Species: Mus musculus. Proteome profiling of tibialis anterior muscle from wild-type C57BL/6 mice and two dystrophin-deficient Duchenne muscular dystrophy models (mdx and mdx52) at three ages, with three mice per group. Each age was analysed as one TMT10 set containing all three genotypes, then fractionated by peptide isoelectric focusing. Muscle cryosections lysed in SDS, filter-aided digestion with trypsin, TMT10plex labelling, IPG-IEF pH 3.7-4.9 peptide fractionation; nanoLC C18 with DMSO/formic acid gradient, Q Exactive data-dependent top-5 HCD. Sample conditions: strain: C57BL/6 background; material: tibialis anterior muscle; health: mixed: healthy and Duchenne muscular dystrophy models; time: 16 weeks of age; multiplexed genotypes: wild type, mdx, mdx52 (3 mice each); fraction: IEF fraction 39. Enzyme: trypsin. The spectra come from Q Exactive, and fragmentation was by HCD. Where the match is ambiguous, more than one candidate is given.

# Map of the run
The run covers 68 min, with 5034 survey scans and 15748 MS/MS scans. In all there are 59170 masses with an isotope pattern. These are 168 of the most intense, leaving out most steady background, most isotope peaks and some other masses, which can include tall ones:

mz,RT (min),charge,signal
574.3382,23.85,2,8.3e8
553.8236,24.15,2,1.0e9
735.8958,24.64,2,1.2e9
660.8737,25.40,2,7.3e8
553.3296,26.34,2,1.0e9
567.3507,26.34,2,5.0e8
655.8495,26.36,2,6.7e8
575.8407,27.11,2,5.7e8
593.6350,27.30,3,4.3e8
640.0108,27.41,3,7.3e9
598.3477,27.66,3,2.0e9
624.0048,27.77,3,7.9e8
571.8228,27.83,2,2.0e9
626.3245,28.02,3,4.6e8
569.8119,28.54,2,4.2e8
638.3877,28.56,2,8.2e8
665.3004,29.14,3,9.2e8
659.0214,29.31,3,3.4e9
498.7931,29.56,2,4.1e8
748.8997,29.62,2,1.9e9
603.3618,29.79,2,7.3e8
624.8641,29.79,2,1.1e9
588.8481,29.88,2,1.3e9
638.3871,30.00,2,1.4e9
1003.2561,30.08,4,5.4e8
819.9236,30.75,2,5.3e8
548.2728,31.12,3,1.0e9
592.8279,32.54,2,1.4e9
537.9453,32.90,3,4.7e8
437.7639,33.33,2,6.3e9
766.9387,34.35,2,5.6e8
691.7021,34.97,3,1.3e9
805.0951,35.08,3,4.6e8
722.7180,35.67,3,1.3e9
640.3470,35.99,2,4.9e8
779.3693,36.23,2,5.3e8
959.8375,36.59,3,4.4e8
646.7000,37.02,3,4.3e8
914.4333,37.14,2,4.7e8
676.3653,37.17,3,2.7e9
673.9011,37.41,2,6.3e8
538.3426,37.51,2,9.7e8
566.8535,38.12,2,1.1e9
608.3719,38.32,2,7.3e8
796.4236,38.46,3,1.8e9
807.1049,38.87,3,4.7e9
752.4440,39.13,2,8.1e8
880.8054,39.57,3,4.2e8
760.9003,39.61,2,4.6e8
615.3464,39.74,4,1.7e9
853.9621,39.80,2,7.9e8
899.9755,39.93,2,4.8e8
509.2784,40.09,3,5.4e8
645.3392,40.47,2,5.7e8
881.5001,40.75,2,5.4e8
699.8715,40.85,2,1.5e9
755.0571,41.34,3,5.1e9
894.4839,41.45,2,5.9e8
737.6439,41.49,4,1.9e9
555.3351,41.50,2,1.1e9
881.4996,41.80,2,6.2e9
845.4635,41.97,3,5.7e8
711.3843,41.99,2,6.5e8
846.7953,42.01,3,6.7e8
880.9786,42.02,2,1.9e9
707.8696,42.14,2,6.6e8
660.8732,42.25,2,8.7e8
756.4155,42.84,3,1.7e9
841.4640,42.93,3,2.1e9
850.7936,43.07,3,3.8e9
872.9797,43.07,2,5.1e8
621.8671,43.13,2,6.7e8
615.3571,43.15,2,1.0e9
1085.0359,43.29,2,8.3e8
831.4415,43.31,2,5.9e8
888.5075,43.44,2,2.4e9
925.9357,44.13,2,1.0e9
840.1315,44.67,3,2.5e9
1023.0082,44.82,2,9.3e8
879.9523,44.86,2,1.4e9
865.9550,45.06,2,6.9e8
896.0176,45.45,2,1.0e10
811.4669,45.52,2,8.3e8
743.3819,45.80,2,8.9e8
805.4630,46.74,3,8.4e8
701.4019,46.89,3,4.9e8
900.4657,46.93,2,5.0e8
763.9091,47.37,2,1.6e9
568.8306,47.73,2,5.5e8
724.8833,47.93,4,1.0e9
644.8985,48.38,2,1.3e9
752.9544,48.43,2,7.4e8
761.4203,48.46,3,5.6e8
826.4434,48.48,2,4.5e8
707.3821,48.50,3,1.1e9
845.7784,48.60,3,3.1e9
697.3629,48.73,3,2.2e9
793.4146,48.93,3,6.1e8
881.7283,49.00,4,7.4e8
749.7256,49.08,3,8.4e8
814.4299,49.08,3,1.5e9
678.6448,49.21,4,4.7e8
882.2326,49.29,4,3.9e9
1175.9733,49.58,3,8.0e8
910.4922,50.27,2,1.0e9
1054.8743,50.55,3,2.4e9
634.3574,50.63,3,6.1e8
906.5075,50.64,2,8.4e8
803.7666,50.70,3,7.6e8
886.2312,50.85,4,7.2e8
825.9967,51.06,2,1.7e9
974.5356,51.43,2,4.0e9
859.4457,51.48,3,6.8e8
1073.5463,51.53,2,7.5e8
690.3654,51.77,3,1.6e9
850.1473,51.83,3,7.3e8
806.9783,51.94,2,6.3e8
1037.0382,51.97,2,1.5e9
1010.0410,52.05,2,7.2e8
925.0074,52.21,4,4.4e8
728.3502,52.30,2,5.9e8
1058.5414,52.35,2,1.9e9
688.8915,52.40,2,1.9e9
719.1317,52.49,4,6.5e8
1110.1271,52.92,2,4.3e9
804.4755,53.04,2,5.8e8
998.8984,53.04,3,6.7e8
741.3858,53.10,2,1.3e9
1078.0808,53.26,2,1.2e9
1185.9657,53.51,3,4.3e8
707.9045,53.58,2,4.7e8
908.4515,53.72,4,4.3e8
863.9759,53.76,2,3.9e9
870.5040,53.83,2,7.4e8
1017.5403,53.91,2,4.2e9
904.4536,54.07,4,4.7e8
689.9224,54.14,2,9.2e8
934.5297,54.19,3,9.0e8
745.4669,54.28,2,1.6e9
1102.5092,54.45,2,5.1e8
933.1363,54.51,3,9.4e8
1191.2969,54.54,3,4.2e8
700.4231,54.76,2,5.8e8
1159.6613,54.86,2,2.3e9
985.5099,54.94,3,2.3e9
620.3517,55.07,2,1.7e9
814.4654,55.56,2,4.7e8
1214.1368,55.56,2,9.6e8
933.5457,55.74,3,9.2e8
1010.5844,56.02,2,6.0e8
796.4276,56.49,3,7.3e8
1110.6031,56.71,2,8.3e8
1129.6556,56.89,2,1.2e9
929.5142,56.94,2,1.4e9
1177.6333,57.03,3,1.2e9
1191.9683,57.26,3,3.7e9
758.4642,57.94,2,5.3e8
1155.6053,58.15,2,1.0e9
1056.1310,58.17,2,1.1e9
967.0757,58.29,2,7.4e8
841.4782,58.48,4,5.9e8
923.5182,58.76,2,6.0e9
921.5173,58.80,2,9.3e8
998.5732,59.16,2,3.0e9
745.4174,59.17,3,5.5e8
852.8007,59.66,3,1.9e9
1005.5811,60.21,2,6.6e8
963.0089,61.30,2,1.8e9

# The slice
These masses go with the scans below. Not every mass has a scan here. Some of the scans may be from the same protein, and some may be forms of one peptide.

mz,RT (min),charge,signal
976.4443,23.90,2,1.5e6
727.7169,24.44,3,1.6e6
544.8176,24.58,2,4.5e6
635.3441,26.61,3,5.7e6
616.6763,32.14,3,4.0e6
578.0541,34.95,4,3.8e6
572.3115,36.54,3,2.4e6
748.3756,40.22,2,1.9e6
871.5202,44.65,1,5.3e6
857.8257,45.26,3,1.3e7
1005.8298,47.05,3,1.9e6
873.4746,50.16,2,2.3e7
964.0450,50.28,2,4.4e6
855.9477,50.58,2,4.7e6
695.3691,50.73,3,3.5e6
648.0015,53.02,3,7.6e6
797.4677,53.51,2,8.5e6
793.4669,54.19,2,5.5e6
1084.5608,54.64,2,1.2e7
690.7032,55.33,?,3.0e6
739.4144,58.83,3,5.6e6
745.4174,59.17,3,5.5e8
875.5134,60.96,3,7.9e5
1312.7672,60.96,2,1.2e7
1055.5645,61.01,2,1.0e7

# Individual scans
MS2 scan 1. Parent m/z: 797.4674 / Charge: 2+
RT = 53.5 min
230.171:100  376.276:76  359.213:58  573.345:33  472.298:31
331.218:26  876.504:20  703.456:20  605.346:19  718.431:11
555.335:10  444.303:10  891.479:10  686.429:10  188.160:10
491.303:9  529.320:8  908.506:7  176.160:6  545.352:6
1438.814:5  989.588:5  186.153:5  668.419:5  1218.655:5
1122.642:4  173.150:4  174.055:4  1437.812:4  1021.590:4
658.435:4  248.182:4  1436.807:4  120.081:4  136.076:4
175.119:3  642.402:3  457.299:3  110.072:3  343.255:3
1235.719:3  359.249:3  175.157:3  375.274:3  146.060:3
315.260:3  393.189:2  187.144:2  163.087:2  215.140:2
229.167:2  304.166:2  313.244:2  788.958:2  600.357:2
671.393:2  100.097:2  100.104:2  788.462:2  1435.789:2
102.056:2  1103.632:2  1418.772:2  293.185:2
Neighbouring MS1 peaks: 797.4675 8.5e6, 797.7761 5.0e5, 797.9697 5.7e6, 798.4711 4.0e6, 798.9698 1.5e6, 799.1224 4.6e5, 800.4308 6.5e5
Annotation:
imm(E) 102.056
internal LT-CO 187.144
internal LT 215.140
cleaved tag 230.171
internal LW[Trp->Kynurenin] 304.166
a1 331.218
b1 359.213
y1-NH3 359.249
y1 376.276
a2 444.303
b2 472.298
y2 491.303
a3 545.352
b3-H2O 555.335
b3 573.345
y3 605.346
a4 658.435
b4-H2O 668.419
b4 686.429
y4 718.431
precursor-H2O²⁺ 788.462
precursor-NH3²⁺ 788.958
b5 876.504
y5-NH3 891.479
y5 908.506
b6 989.588
y6 1021.590
b7 1103.632
y7 1122.642
b8 1218.655
y8 1235.719
Putative IDs: {"[TMT6plex]-ELTLW[Trp->Kynurenin]INDK[TMT6plex]": "good"}
From: Spectrin beta chain, erythrocytic (Sptb, P15508)

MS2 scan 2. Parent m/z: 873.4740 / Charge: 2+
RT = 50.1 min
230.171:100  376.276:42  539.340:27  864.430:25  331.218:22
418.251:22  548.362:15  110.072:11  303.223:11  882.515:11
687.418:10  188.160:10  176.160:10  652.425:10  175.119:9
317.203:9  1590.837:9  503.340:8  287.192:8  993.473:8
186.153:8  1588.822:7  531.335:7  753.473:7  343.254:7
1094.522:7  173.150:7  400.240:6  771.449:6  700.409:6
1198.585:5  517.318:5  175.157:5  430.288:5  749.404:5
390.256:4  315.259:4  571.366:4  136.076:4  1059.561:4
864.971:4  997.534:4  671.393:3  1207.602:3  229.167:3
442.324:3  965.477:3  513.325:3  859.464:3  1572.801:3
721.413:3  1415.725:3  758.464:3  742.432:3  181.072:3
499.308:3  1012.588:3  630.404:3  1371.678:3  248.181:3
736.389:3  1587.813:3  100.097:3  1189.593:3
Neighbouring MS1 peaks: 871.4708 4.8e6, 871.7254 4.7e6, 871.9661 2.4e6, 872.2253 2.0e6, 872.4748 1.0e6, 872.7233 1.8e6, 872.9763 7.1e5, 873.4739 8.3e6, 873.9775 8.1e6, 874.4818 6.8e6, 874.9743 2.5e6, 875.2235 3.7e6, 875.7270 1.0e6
Annotation:
imm(Y) 136.076
cleaved tag 230.171
a1 303.223
b1 331.218
y1 376.276
a2 390.256
b2-H2O 400.240
b2 418.251
a3 503.340
b3-H2O 513.325
b3 531.335
y2 539.340
y3 652.425
a4 721.413
b4 749.404
y4 753.473
b5 864.430
y5 882.515
a6 965.477
b6 993.473
y6 997.534
b7 1094.522
b8-H2O 1189.593
y7-NH3 1198.585
b8 1207.602
y9 1415.725
Putative IDs: {"[TMT6plex]-TSIW[Dioxidation]DETLYK[TMT6plex]": "good"}
From: Ras-related GTP-binding protein A (Rraga, Q80X95) (or a close relative)

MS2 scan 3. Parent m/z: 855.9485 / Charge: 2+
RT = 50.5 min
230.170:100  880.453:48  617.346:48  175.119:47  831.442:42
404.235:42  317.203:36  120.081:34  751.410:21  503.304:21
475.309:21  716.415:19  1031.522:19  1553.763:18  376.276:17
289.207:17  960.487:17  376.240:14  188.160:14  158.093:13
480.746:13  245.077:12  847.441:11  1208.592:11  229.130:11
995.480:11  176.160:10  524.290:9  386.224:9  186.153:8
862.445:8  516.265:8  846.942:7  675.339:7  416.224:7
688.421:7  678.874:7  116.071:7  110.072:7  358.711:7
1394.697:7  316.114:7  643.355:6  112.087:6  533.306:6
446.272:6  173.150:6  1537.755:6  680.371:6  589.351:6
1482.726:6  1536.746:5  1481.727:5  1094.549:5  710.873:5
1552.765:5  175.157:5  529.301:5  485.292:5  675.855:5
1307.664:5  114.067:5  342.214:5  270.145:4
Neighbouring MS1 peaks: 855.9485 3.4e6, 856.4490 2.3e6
Annotation:
imm(R-NH3) 112.087
imm(F) 120.081
y1-NH3 158.093
y1 175.119
y2-NH3 229.130
cleaved tag 230.170
internal DE 245.077
a1 289.207
internal DEA 316.114
b1 317.203
y3-NH3 342.214
a2 376.240
b2-H2O 386.224
b2 404.235
y4 446.272
a3 475.309
b3-H2O 485.292
b3 503.304
y5 533.306
a4 589.351
b4 617.346
y6 680.371
a5 688.421
b5 716.415
y7 751.410
b6 831.442
precursor-H2O²⁺ 846.942
precursor-NH3²⁺ 847.441
y8-H2O 862.445
y8 880.453
b7 960.487
y9 995.480
b8 1031.522
y10 1094.549
y11 1208.592
y12 1307.664
y13 1394.697
Putative IDs: {"[TMT6plex]-SSVNVDEAFSSLAR": "firm"}
From: Ras-related protein Rab-13 (Rab13, Q9DD03)

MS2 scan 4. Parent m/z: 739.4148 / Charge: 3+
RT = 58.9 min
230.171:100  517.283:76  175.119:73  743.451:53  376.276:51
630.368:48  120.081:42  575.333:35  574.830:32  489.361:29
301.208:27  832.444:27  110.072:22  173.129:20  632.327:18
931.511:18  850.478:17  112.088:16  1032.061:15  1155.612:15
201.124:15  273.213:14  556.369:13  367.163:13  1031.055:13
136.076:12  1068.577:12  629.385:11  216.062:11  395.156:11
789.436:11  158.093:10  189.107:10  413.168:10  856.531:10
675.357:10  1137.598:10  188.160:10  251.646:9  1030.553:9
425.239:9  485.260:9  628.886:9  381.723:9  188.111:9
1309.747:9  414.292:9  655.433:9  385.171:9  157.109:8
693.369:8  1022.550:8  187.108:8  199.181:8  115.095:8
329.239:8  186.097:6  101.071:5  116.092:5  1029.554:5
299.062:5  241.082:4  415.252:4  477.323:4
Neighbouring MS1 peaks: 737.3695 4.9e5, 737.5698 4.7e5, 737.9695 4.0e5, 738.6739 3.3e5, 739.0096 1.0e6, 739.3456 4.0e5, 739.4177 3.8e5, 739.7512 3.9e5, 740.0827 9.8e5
Annotation:
imm(R-NH3) 112.088
imm(F) 120.081
y1-H2O 157.109
y1-NH3 158.093
internal SL-CO 173.129
y1 175.119
internal VS 187.108
internal SL 201.124
cleaved tag 230.171
y4²⁺ 251.646
a1 273.213
b1 301.208
y6²⁺ 381.723
internal LD[Dehydrated]DS 413.168
y7²⁺ 425.239
y4-NH3 485.260
b3 517.283
y10²⁺ 574.830
y10²⁺ isotope 575.333
b4 630.368
y5-NH3 632.327
b5 743.451
y7-NH3 832.444
y15²⁺ 850.478
b6 856.531
y8-NH3 931.511
b8 1068.577
b9-H2O 1137.598
b9 1155.612
Putative IDs: {"[TMT6plex]-ATDLLLD[Dehydrated]DSLVSLFGNRR": "tentative", "[TMT6plex]-ATDLLLDD[Dehydrated]SLVSLFGNRR": "tentative"}
Too few site-determining ions to place the modification firmly.
From: Peroxiredoxin-5, mitochondrial (Prdx5, P99029)

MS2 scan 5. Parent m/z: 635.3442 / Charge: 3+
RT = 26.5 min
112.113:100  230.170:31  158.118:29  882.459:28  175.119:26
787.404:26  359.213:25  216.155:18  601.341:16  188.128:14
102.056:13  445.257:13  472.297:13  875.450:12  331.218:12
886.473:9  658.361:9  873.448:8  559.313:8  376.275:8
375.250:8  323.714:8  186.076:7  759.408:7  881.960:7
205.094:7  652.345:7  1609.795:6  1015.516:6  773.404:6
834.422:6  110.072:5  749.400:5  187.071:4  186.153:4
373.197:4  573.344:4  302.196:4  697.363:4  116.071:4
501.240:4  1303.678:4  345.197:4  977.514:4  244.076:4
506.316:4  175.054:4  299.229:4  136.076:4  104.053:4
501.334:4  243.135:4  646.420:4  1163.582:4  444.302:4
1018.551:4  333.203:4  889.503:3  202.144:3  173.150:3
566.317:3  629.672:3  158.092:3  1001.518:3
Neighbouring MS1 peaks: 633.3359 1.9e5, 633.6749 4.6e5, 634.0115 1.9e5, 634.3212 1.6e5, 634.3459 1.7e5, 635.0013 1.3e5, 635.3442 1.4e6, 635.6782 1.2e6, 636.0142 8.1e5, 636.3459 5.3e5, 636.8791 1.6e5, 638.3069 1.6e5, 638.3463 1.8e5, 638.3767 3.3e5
Annotation:
imm(E) 102.056
y1-NH3 158.092
y1 175.119
cleaved tag 230.170
a1 331.218
b1 359.213
a2 444.302
y5²⁺ 445.257
b2 472.297
y7²⁺ 559.313
a3 573.344
b3 601.341
precursor-NH3³⁺ 629.672
y9²⁺ 652.345
b4 658.361
a5 759.408
y11²⁺ 773.404
b5 787.404
b6 886.473
y5 889.503
y6-NH3 1001.518
b7 1015.516
y6 1018.551
y9 1303.678
Putative IDs: {"[TMT6plex]-ELEGEVENDQK[TMT6plex]R": "fair"}

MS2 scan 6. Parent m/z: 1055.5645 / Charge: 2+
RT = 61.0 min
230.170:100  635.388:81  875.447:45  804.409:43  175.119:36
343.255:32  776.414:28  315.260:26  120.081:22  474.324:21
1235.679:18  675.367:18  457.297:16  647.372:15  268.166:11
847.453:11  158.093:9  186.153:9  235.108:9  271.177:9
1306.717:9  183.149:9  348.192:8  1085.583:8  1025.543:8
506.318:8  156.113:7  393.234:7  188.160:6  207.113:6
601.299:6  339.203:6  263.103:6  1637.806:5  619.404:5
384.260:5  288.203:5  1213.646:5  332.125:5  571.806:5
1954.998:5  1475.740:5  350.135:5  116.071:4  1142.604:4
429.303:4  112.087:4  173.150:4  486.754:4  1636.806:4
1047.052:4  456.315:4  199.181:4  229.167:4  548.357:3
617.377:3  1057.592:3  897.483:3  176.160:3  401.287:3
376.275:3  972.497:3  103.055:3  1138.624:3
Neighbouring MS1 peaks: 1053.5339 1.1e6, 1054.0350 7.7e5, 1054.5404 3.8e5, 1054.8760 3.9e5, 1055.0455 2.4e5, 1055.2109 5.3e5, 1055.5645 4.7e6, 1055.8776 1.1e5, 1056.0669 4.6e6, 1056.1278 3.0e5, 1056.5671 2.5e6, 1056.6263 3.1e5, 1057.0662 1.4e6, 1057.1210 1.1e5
Annotation:
imm(R-NH3) 112.087
imm(F) 120.081
y1-NH3 158.093
y1 175.119
internal SF-CO 207.113
cleaved tag 230.170
internal SF 235.108
internal FD 263.103
internal PLG 268.166
y2-NH3 271.177
y2 288.203
a1 315.260
internal FDS-H2O 332.125
internal APLG 339.203
b1 343.255
internal SFL 348.192
internal FDS 350.135
y3-NH3 384.260
y3 401.287
a2 429.303
b2 457.297
y4 548.357
internal PLGAFD 601.299
y5-H2O 617.377
y5 635.388
a3 647.372
b3 675.367
a4 776.414
b4 804.409
a5 847.453
b5 875.447
y7 897.483
b6 972.497
y9 1025.543
precursor-NH3²⁺ 1047.052
a7 1057.592
b7 1085.583
y10 1138.624
b8 1142.604
b9 1213.646
y11 1235.679
y12 1306.717
b11 1475.740
y14-NH3 1636.806
y14-NH3 isotope 1637.806
Putative IDs: {"[TMT6plex]-LNW[Dioxidation]EAPLGAFDSFLLR": "good"}
From: Tenascin XB (Tnxb, A0A5F8MPH8)

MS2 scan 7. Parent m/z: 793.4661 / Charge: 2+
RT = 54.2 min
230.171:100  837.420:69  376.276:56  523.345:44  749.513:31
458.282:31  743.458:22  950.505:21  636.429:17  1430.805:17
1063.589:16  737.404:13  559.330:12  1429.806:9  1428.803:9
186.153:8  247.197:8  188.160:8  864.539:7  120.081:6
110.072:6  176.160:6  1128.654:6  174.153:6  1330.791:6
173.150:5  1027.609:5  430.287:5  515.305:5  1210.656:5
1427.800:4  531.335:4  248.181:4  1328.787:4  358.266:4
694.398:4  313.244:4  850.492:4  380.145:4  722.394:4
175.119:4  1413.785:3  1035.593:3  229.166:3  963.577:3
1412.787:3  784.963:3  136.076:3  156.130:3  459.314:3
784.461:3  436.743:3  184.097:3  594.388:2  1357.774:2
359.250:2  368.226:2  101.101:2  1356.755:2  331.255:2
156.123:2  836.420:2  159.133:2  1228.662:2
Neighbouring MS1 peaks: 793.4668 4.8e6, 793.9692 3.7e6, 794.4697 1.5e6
Annotation:
imm(F) 120.081
imm(Y) 136.076
cleaved tag 230.171
y1-H2O 358.266
y1-NH3 359.250
y1 376.276
internal TYD 380.145
a1 430.287
b1 458.282
y2 523.345
a2 531.335
b2 559.330
y3 636.429
a3 694.398
b3 722.394
y4 749.513
precursor-H2O²⁺ 784.461
precursor-H2O²⁺ isotope 784.963
b4 837.420
y5 864.539
b5 950.505
y6 1027.609
a6 1035.593
b6 1063.589
y7 1128.654
b7 1210.656
Putative IDs: {"[TMT6plex]-K[Succinyl]TYDLLFK[TMT6plex]": "good"}
From: Ras-related protein Rab-10 (Rab10, P61027)

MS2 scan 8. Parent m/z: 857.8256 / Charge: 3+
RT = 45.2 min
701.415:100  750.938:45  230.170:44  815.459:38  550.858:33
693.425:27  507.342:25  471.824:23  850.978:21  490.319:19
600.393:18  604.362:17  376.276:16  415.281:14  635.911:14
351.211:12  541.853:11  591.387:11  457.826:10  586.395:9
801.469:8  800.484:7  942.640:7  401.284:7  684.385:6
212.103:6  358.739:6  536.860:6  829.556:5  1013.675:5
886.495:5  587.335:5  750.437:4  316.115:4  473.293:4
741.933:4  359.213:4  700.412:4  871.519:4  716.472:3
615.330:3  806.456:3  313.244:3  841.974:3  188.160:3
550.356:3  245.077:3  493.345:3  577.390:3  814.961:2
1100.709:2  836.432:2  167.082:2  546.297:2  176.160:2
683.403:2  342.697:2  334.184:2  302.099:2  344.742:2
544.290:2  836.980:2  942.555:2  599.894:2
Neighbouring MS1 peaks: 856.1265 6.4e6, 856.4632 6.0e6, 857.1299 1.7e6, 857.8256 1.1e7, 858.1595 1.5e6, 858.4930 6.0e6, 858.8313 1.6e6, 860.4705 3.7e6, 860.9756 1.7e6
Annotation:
internal PN 212.103
cleaved tag 230.170
internal DE 245.077
internal ADD 302.099
internal DEA 316.115
y4-NH3²⁺ 342.697
y4²⁺ 351.211
b2²⁺ 358.739
b1 359.213
y1 376.276
b3²⁺ 415.281
b4²⁺ 471.824
y2-NH3 473.293
y2 490.319
b5²⁺ 507.342
b6-H2O²⁺ 541.853
b6²⁺ 550.858
y3-NH3 587.335
b7-H2O²⁺ 591.387
b7²⁺ 600.393
y3 604.362
b8²⁺ 635.911
y4-H2O 683.403
y4-NH3 684.385
b9²⁺ 693.425
y4 701.415
b2 716.472
b10-H2O²⁺ 741.933
b10²⁺ 750.938
y5 800.484
b11-H2O²⁺ 806.456
b11²⁺ 815.459
b3 829.556
b12-H2O²⁺ 841.974
b12²⁺ 850.978
y6 871.519
b13²⁺ 886.495
y7 942.555
b4 942.640
b5 1013.675
b6 1100.709
Putative IDs: {"[TMT6plex]-EK[TMT6plex]LIASVADDEAAVPNNK[TMT6plex]": "firm"}
From: L-lactate dehydrogenase B chain (Ldhb, P16125)

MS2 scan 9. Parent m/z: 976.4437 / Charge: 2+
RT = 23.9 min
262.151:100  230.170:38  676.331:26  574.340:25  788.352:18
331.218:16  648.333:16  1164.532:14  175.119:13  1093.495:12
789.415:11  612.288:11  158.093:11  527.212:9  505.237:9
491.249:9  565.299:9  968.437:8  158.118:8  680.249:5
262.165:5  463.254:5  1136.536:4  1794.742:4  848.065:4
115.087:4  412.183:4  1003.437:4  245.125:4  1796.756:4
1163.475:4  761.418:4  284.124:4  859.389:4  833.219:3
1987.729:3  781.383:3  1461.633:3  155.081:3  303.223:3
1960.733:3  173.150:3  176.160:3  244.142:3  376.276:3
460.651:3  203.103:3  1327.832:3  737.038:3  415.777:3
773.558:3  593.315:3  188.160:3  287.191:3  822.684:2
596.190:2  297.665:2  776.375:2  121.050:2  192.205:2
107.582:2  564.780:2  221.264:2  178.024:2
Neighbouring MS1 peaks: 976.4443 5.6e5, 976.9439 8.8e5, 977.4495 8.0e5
Annotation:
internal PG 155.081
y1-NH3 158.093
y1 175.119
cleaved tag 230.170
y2-H2O 244.142
y2-NH3 245.125
y2 262.151
internal PGE 284.124
a1 303.223
b1 331.218
internal PGEQ 412.183
a2 463.254
b2 491.249
y4 505.237
internal PGEQD 527.212
a4 648.333
b4 676.331
a5 761.418
y7 788.352
b5 789.415
y8 859.389
y10 1003.437
b8 1093.495
a9 1136.536
y11 1163.475
b9 1164.532
y14 1461.633
Putative IDs: {"[TMT6plex]-TC[Carbamidomethyl]GQIC[Carbamidomethyl]SGAPGEQDSR": "firm"}
From: EMILIN-1 (Emilin1, Q99K41)

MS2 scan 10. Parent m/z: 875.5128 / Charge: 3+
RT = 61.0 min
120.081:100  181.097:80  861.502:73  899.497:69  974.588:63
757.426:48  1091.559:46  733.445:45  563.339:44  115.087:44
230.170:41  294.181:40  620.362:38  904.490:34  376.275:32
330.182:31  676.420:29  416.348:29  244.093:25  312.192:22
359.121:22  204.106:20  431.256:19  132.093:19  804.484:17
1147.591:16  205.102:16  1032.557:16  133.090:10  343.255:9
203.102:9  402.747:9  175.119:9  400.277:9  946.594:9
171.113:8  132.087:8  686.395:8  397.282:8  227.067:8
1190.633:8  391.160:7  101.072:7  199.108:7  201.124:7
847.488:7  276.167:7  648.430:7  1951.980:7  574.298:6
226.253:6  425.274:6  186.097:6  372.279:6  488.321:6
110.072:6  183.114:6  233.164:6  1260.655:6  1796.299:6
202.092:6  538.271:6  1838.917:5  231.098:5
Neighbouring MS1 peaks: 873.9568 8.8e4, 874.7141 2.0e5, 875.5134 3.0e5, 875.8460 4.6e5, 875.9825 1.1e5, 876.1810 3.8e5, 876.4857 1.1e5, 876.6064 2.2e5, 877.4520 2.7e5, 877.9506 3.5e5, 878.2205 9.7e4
Annotation:
imm(Q) 101.072
y1 175.119
cleaved tag 230.170
y2 276.167
internal IPT-H2O 294.181
internal IPT 312.192
b1 343.255
internal IPTL 425.274
y4 488.321
b3 563.339
a4 648.430
b4 676.420
b5 804.484
b6 861.502
y8 899.497
a7 946.594
b7 974.588
Putative IDs: {"[TMT6plex]-LYGIQGIPTLIVLDPQGEVITR": "good"}
From: Nucleoredoxin (Nxn, P97346)

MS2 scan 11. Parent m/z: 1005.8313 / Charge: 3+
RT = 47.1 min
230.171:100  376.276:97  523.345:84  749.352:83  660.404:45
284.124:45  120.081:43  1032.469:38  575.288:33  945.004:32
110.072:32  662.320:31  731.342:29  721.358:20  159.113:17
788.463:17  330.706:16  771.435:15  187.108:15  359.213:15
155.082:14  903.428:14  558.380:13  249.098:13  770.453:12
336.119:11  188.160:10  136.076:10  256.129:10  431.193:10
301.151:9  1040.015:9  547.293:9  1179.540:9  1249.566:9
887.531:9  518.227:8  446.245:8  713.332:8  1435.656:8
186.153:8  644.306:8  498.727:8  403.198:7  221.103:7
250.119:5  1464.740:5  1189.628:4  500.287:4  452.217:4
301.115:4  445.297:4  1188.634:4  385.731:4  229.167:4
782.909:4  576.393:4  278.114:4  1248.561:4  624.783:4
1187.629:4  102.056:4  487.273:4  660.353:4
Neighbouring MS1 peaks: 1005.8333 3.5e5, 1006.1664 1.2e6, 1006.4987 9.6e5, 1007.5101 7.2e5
Annotation:
imm(E) 102.056
imm(H) 110.072
imm(F) 120.081
imm(Y) 136.076
internal PG 155.082
internal SV-CO 159.113
internal SV 187.108
cleaved tag 230.171
internal NY-CO 250.119
internal NY 278.114
internal PGE 284.124
internal GDQ 301.115
internal SVN 301.151
y3²⁺ 330.706
internal YGD 336.119
b1 359.213
y1 376.276
internal PGEF 431.193
b2 446.245
internal PGEFS 518.227
y2 523.345
a3 547.293
b3 575.288
b4-H2O 644.306
y3 660.404
b4 662.320
a5 721.358
b5-H2O 731.342
b5 749.352
y4-H2O 770.453
y4-NH3 771.435
y4 788.463
y5 887.531
b7 903.428
b8 1032.469
b9 1179.540
y8 1187.629
y8 isotope 1188.634
y8 2nd isotope 1189.628
b10-H2O 1248.561
y10 1464.740
Putative IDs: {"[TMT6plex]-ESESSPGEFSVSVNYGDQVQHFK[TMT6plex]": "firm"}
From: GRB2-related adapter protein (Grap, Q9CX99)

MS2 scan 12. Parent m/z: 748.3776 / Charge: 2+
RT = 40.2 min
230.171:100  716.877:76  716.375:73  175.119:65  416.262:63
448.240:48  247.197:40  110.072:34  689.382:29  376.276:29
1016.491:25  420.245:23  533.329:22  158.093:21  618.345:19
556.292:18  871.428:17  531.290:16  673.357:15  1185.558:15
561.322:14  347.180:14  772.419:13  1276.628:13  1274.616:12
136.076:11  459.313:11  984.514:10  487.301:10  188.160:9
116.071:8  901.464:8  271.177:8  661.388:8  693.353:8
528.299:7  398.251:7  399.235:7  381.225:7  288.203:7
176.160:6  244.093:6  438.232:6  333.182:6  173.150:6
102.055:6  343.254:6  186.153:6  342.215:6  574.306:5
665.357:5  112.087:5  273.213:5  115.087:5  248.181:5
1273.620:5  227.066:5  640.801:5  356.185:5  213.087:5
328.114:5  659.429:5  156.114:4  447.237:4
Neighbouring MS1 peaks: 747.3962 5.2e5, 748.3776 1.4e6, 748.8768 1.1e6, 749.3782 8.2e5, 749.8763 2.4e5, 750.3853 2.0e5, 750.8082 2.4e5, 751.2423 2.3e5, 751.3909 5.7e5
Annotation:
imm(E) 102.055
imm(R-NH3) 112.087
y1-NH3 158.093
y1 175.119
cleaved tag 230.171
y2-NH3 271.177
y2 288.203
y3-H2O 398.251
y3-NH3 399.235
y3 416.262
a1 420.245
b1 448.240
y4 531.290
a2 533.329
b2 561.322
b3 618.345
a4 661.388
b4 689.382
precursor-CH4SO²⁺ 716.375
precursor-CH4SO²⁺ isotope 716.877
b5-CH4SO 772.419
y8-CH4SO 871.428
b6-CH4SO 901.464
y9-CH4SO 984.514
b7-CH4SO 1016.491
Putative IDs: {"[TMT6plex]-W[Dioxidation]IGAM[Oxidation]EDQLR": "good"}
From: Spectrin beta chain, erythrocytic (Sptb, P15508)

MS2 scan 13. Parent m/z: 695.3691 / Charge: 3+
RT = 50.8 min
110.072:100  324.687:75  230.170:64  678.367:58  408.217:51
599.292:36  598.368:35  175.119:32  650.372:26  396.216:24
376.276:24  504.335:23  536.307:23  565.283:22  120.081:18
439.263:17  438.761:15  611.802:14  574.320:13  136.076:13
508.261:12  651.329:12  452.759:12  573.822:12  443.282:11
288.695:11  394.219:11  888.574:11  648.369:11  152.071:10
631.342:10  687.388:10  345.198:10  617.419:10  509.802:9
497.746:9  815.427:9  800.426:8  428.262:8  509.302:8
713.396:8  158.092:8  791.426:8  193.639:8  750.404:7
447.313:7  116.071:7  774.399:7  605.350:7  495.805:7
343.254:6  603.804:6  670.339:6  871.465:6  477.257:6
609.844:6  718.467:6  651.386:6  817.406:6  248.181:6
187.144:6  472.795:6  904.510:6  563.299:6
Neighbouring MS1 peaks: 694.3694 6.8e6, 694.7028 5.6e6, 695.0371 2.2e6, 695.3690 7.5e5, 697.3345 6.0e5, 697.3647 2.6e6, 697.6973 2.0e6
Annotation: none
Putative IDs: unassigned

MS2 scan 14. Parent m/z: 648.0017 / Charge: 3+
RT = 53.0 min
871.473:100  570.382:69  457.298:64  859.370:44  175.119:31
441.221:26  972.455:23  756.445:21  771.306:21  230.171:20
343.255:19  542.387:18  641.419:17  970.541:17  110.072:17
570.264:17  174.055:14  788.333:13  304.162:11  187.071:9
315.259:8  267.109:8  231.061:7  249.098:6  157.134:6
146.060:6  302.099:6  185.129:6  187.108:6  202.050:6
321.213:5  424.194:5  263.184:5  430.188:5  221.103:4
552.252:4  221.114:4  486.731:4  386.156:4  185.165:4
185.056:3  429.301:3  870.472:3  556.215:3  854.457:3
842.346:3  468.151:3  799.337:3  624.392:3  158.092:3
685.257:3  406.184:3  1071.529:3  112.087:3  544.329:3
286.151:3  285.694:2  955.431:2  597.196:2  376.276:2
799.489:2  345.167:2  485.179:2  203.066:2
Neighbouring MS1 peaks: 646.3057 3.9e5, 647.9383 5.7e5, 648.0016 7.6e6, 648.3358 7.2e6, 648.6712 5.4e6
Annotation:
imm(H) 110.072
imm(R-NH3) 112.087
internal LA-CO 157.134
y1-NH3 158.092
y1 175.119
internal LA 185.129
internal AD 187.071
internal DD-CO 203.066
y3²⁺ 221.114
cleaved tag 230.171
internal DD 231.061
internal EH-H2O 249.098
internal EH 267.109
y2-H2O 286.151
internal ADD 302.099
y2 304.162
a1 315.259
b1 343.255
y5-NH3²⁺ 386.156
y3-NH3 424.194
a2 429.301
y6²⁺ 430.188
y3 441.221
b2 457.298
internal W[Dioxidation]EH 485.179
y7²⁺ 486.731
a3 542.387
y4-H2O 552.252
internal AW[Dioxidation]EH 556.215
y4 570.264
b3 570.382
b4-NH3 624.392
b4 641.419
b5 756.445
y5-NH3 771.306
y5 788.333
y6-NH3 842.346
y6 859.370
b6 871.473
y7-NH3 955.431
b7 970.541
y7 972.455
y8 1071.529
Putative IDs: {"[TMT6plex]-INLADDVLAW[Dioxidation]EHER": "good"}
From: BOS complex subunit NCLN (Ncln, Q8VCM8)

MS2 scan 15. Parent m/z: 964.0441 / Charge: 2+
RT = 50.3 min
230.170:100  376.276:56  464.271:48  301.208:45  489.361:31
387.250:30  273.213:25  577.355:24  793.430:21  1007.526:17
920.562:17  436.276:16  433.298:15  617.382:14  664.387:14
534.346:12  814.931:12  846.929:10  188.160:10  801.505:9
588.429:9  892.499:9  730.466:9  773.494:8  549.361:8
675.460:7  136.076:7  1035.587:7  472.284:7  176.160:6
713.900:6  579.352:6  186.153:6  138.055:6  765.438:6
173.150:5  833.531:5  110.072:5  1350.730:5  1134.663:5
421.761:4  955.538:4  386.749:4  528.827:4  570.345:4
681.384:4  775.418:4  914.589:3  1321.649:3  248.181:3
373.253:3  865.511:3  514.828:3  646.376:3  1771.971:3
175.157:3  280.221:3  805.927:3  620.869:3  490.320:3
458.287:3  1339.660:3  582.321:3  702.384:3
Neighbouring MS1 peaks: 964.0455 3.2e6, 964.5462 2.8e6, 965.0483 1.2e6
Annotation:
imm(Y) 136.076
cleaved tag 230.170
a1 273.213
b1 301.208
y1 376.276
a2 436.276
b2 464.271
y2 489.361
a3 549.361
b3 577.355
y3 588.429
b4-H2O 646.376
b4 664.387
y4 675.460
a5 765.438
b5-H2O 775.418
b5 793.430
y6 833.531
b6 892.499
y7 920.562
precursor-NH3²⁺ 955.538
b7 1007.526
y8 1035.587
y9 1134.663
b11-H2O 1321.649
b11 1339.660
y11 1350.730
Putative IDs: {"[TMT6plex]-AYLSEVDSGTSVLK[TMT6plex]": "firm"}
From: RIKEN cDNA 9330159F19 gene (9330159F19Rik, D3Z623)

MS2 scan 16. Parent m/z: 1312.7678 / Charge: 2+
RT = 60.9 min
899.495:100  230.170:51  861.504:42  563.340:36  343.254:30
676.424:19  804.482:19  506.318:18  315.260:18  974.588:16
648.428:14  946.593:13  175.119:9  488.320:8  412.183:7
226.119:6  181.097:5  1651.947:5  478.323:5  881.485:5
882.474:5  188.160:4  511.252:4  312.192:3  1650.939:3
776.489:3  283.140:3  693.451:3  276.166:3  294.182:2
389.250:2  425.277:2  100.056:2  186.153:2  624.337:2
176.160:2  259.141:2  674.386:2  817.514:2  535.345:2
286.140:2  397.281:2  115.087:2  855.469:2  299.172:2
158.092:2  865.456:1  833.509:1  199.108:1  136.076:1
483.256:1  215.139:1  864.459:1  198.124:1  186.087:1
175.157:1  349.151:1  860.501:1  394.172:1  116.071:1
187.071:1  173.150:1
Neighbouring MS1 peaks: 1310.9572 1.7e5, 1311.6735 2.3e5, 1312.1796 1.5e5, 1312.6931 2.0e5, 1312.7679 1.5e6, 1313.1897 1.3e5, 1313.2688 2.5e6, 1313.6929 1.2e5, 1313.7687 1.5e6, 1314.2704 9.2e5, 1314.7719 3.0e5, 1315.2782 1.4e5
Same neutral mass as scan 10, at another charge and at about the same time. Recurring here: scan 10's b4, b5, b6, b7, y1, y2, y4 and y8.
Annotation:
imm(Y) 136.076
y1-NH3 158.092
y1 175.119
internal PT-H2O 181.097
internal QG 186.087
internal GE 187.071
internal PQ-CO 198.124
internal PT 199.108
internal TL 215.139
internal PQ 226.119
cleaved tag 230.170
y2-NH3 259.141
y2 276.166
internal PQG 283.140
internal GEV 286.140
internal IPT-H2O 294.182
internal GIQ 299.172
internal IPT 312.192
a1 315.260
b1 343.254
y3 389.250
internal PQGE 412.183
internal IPTL 425.277
a2 478.323
y4 488.320
b2 506.318
internal PQGEV 511.252
a3 535.345
b3 563.340
internal PQGEVI 624.337
a4 648.428
y6 674.386
b4 676.424
a5 776.489
b5 804.482
a6 833.509
b6 861.504
y8-H2O 881.485
y8-NH3 882.474
y8 899.495
a7 946.593
b7 974.588
y15 1650.939
y15 isotope 1651.947
Putative IDs: {"[TMT6plex]-LYGIQGIPTLIVLDPQGEVITR": "firm"}
From: Nucleoredoxin (Nxn, P97346)

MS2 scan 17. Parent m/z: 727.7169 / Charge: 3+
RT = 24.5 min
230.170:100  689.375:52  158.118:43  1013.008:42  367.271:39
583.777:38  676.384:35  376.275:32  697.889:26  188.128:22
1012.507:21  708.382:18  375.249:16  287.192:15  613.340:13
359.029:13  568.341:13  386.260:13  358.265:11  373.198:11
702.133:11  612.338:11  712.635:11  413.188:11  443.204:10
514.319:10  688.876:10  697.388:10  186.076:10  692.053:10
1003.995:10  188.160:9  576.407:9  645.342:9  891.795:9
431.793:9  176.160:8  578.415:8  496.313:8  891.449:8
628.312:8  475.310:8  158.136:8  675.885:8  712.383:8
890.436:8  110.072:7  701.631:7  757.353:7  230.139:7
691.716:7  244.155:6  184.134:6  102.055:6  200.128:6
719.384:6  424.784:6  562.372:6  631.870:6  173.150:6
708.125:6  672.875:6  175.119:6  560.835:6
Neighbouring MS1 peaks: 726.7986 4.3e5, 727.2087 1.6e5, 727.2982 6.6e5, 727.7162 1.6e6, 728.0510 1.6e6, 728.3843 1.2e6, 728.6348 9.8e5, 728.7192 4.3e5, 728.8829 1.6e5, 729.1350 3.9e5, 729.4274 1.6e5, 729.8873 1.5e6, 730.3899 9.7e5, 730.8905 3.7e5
Annotation:
imm(E) 102.055
cleaved tag 230.170
b1 287.192
a2 358.265
y2²⁺ 367.271
y1 376.275
b2 386.260
y3²⁺ 431.793
y4²⁺ 496.313
b3 514.319
y5²⁺ 560.835
Putative IDs: {"[TMT6plex]-GVQC[Carbamidomethyl]EEEEEEK[TMT6plex]K[TMT6plex]": "firm"}
From: Gephyrin (Gphn, Q8BUV3)

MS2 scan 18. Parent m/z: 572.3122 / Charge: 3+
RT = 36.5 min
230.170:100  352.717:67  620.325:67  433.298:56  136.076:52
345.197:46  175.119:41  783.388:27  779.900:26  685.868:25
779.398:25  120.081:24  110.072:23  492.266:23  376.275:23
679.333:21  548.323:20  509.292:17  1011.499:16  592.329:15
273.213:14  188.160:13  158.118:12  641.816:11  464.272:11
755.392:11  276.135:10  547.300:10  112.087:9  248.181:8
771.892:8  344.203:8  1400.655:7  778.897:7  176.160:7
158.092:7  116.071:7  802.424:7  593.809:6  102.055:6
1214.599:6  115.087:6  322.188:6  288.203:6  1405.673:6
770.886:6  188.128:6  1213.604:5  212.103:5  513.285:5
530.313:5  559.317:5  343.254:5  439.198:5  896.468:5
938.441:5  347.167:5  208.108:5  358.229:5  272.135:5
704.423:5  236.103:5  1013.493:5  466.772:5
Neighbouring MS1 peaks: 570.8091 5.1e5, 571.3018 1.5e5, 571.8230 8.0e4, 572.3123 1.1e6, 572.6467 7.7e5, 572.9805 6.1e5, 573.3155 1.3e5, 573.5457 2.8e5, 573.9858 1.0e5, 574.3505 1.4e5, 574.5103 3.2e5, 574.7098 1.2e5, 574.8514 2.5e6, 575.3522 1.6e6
Annotation:
imm(R-NH3) 112.087
imm(F) 120.081
imm(Y) 136.076
cleaved tag 230.170
internal DR 272.135
internal FQ 276.135
y4-NH3²⁺ 344.203
b1 345.197
y4²⁺ 352.717
y1 376.275
y2 433.298
internal FQY 439.198
a2 464.272
y6²⁺ 466.772
b2 492.266
y3-H2O 530.313
y3 548.323
a3 592.329
b3 620.325
b8²⁺ 641.816
y9²⁺ 685.868
y4 704.423
a4 755.392
b4 783.388
y5-NH3 802.424
b5 896.468
b6 1011.499
Putative IDs: {"[TMT6plex]-DFQYIDRDGK[TMT6plex]": "firm"}
From: Epsin-2 (Epn2, Q8CHU3) (or a close relative)

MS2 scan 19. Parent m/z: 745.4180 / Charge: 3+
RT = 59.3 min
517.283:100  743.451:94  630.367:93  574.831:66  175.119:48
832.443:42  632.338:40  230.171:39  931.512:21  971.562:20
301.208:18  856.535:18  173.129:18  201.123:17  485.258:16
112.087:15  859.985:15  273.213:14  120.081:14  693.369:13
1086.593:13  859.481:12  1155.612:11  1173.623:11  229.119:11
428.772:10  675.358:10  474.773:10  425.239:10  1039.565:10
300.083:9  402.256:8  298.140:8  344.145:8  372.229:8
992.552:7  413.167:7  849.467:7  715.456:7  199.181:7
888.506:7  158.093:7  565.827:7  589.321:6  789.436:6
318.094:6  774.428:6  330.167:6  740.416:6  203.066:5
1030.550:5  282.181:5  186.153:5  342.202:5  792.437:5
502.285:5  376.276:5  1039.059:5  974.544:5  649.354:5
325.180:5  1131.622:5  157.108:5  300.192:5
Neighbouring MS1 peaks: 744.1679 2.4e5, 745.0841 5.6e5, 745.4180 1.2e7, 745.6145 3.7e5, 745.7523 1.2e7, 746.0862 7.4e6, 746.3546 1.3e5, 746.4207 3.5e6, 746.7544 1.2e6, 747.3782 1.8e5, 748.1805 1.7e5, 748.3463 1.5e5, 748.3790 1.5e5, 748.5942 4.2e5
Annotation:
imm(R-NH3) 112.087
imm(F) 120.081
y1-H2O 157.108
y1-NH3 158.093
internal SL-CO 173.129
y1 175.119
internal SL 201.123
internal DS 203.066
internal DL 229.119
cleaved tag 230.171
a1 273.213
internal SLV-H2O 282.181
internal DDS-H2O 300.083
internal SLV 300.192
b1 301.208
internal DDS 318.094
y5²⁺ 325.180
internal TDL 330.167
internal DLL 342.202
internal LDD 344.145
b2 402.256
y7²⁺ 425.239
y8²⁺ 474.773
y4-NH3 485.258
y4 502.285
b3 517.283
y10-H2O²⁺ 565.827
y10²⁺ 574.831
b4 630.367
y11²⁺ 632.338
y5 649.354
a5 715.456
b5 743.451
y7-NH3 832.443
y7 849.467
b6 856.535
y15²⁺ 859.481
y15²⁺ isotope 859.985
y8-NH3 931.512
b7 971.562
b8 1086.593
y10-NH3 1131.622
b9-H2O 1155.612
b9 1173.623
Putative IDs: {"[TMT6plex]-ATDLLLDDSLVSLFGNRR": "firm"}
From: Peroxiredoxin-5, mitochondrial (Prdx5, P99029)

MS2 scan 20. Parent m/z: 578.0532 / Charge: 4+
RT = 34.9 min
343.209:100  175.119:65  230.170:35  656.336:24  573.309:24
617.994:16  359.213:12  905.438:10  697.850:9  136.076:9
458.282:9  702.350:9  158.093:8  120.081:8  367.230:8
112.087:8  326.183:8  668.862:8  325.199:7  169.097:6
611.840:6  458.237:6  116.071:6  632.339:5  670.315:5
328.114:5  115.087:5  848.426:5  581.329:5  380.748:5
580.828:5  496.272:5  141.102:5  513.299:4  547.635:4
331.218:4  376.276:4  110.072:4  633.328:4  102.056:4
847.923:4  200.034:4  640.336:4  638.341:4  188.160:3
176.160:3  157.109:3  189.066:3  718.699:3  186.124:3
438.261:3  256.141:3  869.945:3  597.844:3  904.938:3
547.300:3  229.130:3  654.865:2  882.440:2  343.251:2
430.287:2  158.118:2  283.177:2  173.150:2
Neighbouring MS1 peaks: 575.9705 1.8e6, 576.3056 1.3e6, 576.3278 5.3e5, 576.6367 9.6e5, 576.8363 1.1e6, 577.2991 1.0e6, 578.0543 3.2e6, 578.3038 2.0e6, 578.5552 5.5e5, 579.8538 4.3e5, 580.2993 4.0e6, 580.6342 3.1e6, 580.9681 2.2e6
Annotation:
imm(E) 102.056
imm(R-NH3) 112.087
imm(F) 120.081
imm(Y) 136.076
internal PA-CO 141.102
y1-H2O 157.109
y1-NH3 158.093
internal PA 169.097
y1 175.119
y2-NH3 229.130
cleaved tag 230.170
y3-H2O 325.199
y3-NH3 326.183
internal PDD 328.114
a1 331.218
y3 343.209
b1 359.213
a2 430.287
y4 458.237
b2 458.282
b9³⁺ 547.300
b9³⁺ isotope 547.635
b3 573.309
b6²⁺ 611.840
b11³⁺ 617.994
b12³⁺ 656.336
b7²⁺ 668.862
y6 670.315
b4 702.350
Putative IDs: {"[TMT6plex]-EVDEYK[TMT6plex]NFRPDDPAR": "firm"}
From: Dynamin-1 (Dnm1, P39053)

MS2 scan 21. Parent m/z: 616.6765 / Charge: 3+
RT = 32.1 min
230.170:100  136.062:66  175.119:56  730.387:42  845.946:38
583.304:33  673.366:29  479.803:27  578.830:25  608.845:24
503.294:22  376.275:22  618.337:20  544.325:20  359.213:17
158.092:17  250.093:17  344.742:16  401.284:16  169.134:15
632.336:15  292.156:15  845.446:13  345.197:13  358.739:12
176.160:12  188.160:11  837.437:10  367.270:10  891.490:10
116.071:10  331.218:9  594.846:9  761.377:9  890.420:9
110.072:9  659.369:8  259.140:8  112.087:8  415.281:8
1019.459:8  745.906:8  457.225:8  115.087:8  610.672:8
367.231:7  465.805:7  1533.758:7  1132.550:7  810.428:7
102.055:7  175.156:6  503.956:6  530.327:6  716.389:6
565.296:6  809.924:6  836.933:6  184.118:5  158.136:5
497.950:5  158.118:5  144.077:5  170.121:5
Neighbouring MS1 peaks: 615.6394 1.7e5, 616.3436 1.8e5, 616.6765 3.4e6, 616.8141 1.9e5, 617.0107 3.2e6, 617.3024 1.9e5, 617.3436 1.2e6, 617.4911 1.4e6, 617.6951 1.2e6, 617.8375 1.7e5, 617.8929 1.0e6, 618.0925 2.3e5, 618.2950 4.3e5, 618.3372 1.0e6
Annotation:
imm(E) 102.055
imm(R-NH3) 112.087
y1-NH3 158.092
y1 175.119
cleaved tag 230.170
y2-NH3 259.140
a1 331.218
b2²⁺ 358.739
b1 359.213
b3²⁺ 415.281
b4²⁺ 479.803
y4 503.294
b5²⁺ 544.325
b6²⁺ 608.845
precursor-H2O³⁺ 610.672
y5 632.336
b7²⁺ 673.366
b8²⁺ 730.387
y6 761.377
y7 890.420
y8 1019.459
y9 1132.550
Putative IDs: {"[TMT6plex]-EK[TMT6plex]LEEEENLTR": "firm"}
From: Leucine zipper protein 1 (Luzp1, Q8R4U7)

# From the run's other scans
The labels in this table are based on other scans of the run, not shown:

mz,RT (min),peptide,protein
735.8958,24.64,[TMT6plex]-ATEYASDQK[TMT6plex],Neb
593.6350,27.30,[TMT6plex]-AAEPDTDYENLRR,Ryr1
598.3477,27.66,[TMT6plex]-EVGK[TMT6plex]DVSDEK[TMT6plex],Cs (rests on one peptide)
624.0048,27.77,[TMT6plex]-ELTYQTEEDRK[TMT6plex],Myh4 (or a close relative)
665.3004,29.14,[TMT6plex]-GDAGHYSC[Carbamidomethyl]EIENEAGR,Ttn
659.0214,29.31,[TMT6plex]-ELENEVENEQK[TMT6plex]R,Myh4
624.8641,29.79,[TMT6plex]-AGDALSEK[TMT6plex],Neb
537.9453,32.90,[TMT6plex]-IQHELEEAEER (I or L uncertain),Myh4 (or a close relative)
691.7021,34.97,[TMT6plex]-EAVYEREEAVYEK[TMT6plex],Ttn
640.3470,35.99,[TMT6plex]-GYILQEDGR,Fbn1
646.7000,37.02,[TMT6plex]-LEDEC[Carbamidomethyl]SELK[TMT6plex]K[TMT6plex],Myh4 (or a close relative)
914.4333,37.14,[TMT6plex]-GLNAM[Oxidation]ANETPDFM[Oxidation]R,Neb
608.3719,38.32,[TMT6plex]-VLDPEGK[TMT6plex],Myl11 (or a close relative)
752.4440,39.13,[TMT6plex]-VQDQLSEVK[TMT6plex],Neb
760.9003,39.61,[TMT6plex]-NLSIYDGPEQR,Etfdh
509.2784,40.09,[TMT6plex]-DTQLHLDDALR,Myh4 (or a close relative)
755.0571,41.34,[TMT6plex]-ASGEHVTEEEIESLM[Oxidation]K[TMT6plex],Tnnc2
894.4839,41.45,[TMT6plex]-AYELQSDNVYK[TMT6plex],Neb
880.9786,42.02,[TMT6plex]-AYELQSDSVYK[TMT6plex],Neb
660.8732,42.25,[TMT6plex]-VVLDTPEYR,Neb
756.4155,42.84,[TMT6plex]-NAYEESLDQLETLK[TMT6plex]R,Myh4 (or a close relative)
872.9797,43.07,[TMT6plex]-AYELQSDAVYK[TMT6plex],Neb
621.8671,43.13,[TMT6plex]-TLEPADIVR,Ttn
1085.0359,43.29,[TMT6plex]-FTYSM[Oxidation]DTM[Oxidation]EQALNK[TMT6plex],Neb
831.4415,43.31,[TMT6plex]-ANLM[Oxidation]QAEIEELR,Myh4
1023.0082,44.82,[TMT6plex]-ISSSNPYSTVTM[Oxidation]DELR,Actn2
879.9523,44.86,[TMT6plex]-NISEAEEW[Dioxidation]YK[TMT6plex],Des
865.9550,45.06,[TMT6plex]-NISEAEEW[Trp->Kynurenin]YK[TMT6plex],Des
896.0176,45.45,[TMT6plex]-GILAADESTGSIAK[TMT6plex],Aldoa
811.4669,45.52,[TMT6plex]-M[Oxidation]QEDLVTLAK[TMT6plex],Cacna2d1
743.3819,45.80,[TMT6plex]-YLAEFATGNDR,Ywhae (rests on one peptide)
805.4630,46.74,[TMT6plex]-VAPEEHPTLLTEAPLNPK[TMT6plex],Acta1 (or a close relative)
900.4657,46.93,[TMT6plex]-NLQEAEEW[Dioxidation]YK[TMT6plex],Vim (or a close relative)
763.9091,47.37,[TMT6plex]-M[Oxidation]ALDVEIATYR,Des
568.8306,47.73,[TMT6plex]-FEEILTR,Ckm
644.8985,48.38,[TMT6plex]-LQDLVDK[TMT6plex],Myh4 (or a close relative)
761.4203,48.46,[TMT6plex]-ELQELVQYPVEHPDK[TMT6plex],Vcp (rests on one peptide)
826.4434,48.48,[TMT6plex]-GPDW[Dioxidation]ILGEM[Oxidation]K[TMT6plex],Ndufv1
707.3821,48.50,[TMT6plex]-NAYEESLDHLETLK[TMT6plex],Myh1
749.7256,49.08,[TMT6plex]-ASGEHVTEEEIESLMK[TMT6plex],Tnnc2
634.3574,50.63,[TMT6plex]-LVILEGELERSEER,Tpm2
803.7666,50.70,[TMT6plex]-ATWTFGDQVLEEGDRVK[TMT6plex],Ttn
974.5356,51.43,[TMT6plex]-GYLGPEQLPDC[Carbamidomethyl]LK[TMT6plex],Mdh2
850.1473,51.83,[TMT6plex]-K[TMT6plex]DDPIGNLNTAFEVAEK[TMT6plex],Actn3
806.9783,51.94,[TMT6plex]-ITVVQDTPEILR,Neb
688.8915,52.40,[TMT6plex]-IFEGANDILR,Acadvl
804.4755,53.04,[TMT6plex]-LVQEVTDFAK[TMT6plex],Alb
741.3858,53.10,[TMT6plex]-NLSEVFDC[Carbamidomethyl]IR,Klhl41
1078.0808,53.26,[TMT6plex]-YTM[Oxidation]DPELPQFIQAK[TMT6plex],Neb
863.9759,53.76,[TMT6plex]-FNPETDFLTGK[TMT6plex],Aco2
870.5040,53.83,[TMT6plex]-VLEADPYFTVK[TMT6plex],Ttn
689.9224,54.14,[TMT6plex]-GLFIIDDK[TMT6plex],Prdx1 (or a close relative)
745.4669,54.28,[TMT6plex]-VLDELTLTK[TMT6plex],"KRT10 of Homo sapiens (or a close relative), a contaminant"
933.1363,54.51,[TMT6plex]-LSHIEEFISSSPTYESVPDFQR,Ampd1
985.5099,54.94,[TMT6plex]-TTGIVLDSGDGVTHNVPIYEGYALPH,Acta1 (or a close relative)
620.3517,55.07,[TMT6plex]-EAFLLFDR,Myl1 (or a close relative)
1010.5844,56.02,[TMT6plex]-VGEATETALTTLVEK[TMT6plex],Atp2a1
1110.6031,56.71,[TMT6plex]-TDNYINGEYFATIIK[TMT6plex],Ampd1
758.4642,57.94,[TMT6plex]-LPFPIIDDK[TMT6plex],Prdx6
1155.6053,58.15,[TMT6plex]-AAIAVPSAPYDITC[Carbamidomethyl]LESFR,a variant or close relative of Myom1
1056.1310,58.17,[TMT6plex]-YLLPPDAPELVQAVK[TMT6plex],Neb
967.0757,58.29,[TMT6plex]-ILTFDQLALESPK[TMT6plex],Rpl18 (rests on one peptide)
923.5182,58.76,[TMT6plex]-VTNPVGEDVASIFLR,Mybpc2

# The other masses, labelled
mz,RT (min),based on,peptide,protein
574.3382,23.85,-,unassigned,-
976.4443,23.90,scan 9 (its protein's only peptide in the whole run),[TMT6plex]-TC[Carbamidomethyl]GQIC[Carbamidomethyl]SGAPGEQDSR,Emilin1 (rests on one peptide)
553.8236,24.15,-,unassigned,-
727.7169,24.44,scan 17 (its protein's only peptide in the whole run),[TMT6plex]-GVQC[Carbamidomethyl]EEEEEEK[TMT6plex]K[TMT6plex],Gphn (rests on one peptide)
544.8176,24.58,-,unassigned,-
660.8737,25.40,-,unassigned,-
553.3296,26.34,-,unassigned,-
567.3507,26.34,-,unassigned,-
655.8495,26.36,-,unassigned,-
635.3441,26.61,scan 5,[TMT6plex]-ELEGEVENDQK[TMT6plex]R (uncertain),-
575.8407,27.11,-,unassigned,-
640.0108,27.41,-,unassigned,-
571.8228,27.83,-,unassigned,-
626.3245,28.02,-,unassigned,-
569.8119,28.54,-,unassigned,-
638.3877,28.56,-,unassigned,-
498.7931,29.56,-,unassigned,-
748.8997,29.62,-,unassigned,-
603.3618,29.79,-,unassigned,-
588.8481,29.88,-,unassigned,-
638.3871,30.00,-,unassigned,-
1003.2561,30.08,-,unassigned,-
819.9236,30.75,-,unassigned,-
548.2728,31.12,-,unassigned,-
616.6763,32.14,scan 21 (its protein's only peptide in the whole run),[TMT6plex]-EK[TMT6plex]LEEEENLTR,Luzp1 (rests on one peptide)
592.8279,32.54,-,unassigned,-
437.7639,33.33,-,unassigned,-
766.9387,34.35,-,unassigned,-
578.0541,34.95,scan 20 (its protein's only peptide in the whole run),[TMT6plex]-EVDEYK[TMT6plex]NFRPDDPAR,Dnm1 (rests on one peptide)
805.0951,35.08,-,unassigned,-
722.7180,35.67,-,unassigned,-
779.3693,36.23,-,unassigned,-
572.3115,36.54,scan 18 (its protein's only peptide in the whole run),[TMT6plex]-DFQYIDRDGK[TMT6plex],Epn2 (or a close relative) (rests on one peptide)
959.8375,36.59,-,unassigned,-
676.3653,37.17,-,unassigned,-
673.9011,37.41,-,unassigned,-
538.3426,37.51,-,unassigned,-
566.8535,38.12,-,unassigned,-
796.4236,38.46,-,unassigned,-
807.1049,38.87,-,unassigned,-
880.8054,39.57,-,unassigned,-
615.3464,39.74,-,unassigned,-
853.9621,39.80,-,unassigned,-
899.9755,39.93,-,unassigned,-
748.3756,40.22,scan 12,[TMT6plex]-W[Dioxidation]IGAM[Oxidation]EDQLR,Sptb
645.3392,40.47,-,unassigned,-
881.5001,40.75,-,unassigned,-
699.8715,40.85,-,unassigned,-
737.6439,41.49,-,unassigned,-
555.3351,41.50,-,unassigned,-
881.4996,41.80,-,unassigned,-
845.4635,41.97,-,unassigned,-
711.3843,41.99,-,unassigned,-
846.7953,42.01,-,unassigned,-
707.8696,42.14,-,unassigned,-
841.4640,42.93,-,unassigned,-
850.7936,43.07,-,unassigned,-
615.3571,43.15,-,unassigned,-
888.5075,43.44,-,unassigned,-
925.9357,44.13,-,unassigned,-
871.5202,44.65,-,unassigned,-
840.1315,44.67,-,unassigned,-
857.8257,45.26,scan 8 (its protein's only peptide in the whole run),[TMT6plex]-EK[TMT6plex]LIASVADDEAAVPNNK[TMT6plex],Ldhb (rests on one peptide)
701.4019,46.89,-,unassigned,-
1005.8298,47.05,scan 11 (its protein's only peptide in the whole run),[TMT6plex]-ESESSPGEFSVSVNYGDQVQHFK[TMT6plex],Grap (rests on one peptide)
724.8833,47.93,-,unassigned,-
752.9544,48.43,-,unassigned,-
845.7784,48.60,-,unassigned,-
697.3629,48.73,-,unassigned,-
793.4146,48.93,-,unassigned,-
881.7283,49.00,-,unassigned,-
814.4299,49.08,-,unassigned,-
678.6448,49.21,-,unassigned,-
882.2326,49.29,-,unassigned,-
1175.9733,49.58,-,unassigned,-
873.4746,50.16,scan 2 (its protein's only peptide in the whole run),[TMT6plex]-TSIW[Dioxidation]DETLYK[TMT6plex],Rraga (or a close relative) (rests on one peptide)
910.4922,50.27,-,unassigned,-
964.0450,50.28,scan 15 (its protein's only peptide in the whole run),[TMT6plex]-AYLSEVDSGTSVLK[TMT6plex],RIKEN cDNA 9330159F19 gene (D3Z623) (rests on one peptide)
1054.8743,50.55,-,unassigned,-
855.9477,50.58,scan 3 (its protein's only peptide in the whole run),[TMT6plex]-SSVNVDEAFSSLAR,Rab13 (rests on one peptide)
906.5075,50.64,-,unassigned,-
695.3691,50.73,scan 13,unassigned,-
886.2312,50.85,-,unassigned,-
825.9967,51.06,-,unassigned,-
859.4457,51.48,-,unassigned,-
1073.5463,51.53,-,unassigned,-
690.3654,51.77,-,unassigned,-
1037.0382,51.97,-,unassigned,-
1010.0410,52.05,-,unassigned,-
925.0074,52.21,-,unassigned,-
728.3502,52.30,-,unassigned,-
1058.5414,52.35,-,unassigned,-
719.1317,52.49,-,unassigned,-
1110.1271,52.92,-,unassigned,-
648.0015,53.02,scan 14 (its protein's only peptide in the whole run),[TMT6plex]-INLADDVLAW[Dioxidation]EHER,Ncln (rests on one peptide)
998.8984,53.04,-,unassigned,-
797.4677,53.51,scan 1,[TMT6plex]-ELTLW[Trp->Kynurenin]INDK[TMT6plex],Sptb
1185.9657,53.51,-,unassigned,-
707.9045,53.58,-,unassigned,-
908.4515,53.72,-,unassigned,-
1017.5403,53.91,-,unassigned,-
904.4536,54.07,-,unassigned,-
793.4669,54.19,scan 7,[TMT6plex]-K[Succinyl]TYDLLFK[TMT6plex],Rab10
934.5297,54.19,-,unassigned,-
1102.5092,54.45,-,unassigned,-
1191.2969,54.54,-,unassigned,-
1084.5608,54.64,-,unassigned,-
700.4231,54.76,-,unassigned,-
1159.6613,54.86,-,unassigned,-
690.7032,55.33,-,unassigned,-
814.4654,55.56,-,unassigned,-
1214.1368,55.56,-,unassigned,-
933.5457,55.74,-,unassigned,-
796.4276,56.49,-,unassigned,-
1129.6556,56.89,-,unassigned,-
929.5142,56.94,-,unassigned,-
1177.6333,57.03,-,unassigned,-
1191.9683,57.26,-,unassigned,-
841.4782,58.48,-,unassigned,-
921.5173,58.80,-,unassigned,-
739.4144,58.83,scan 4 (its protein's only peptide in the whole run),[TMT6plex]-ATDLLLD[Dehydrated]DSLVSLFGNRR (site uncertain),Prdx5 (rests on one peptide)
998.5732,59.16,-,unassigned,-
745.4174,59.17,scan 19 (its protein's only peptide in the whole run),[TMT6plex]-ATDLLLDDSLVSLFGNRR,Prdx5 (rests on one peptide)
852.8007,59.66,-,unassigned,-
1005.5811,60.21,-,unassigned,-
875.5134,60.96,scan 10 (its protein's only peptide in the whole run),[TMT6plex]-LYGIQGIPTLIVLDPQGEVITR,Nxn (rests on one peptide)
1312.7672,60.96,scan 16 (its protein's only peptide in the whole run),[TMT6plex]-LYGIQGIPTLIVLDPQGEVITR,Nxn (rests on one peptide)
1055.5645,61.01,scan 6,[TMT6plex]-LNW[Dioxidation]EAPLGAFDSFLLR,Tnxb
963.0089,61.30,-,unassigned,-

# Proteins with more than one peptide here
- Scans 1 and 12: 2 peptides of Spectrin beta chain, erythrocytic (Sptb, P15508). These scans cover residues 1277-1285 and 1386-1395 of its 2128 residues.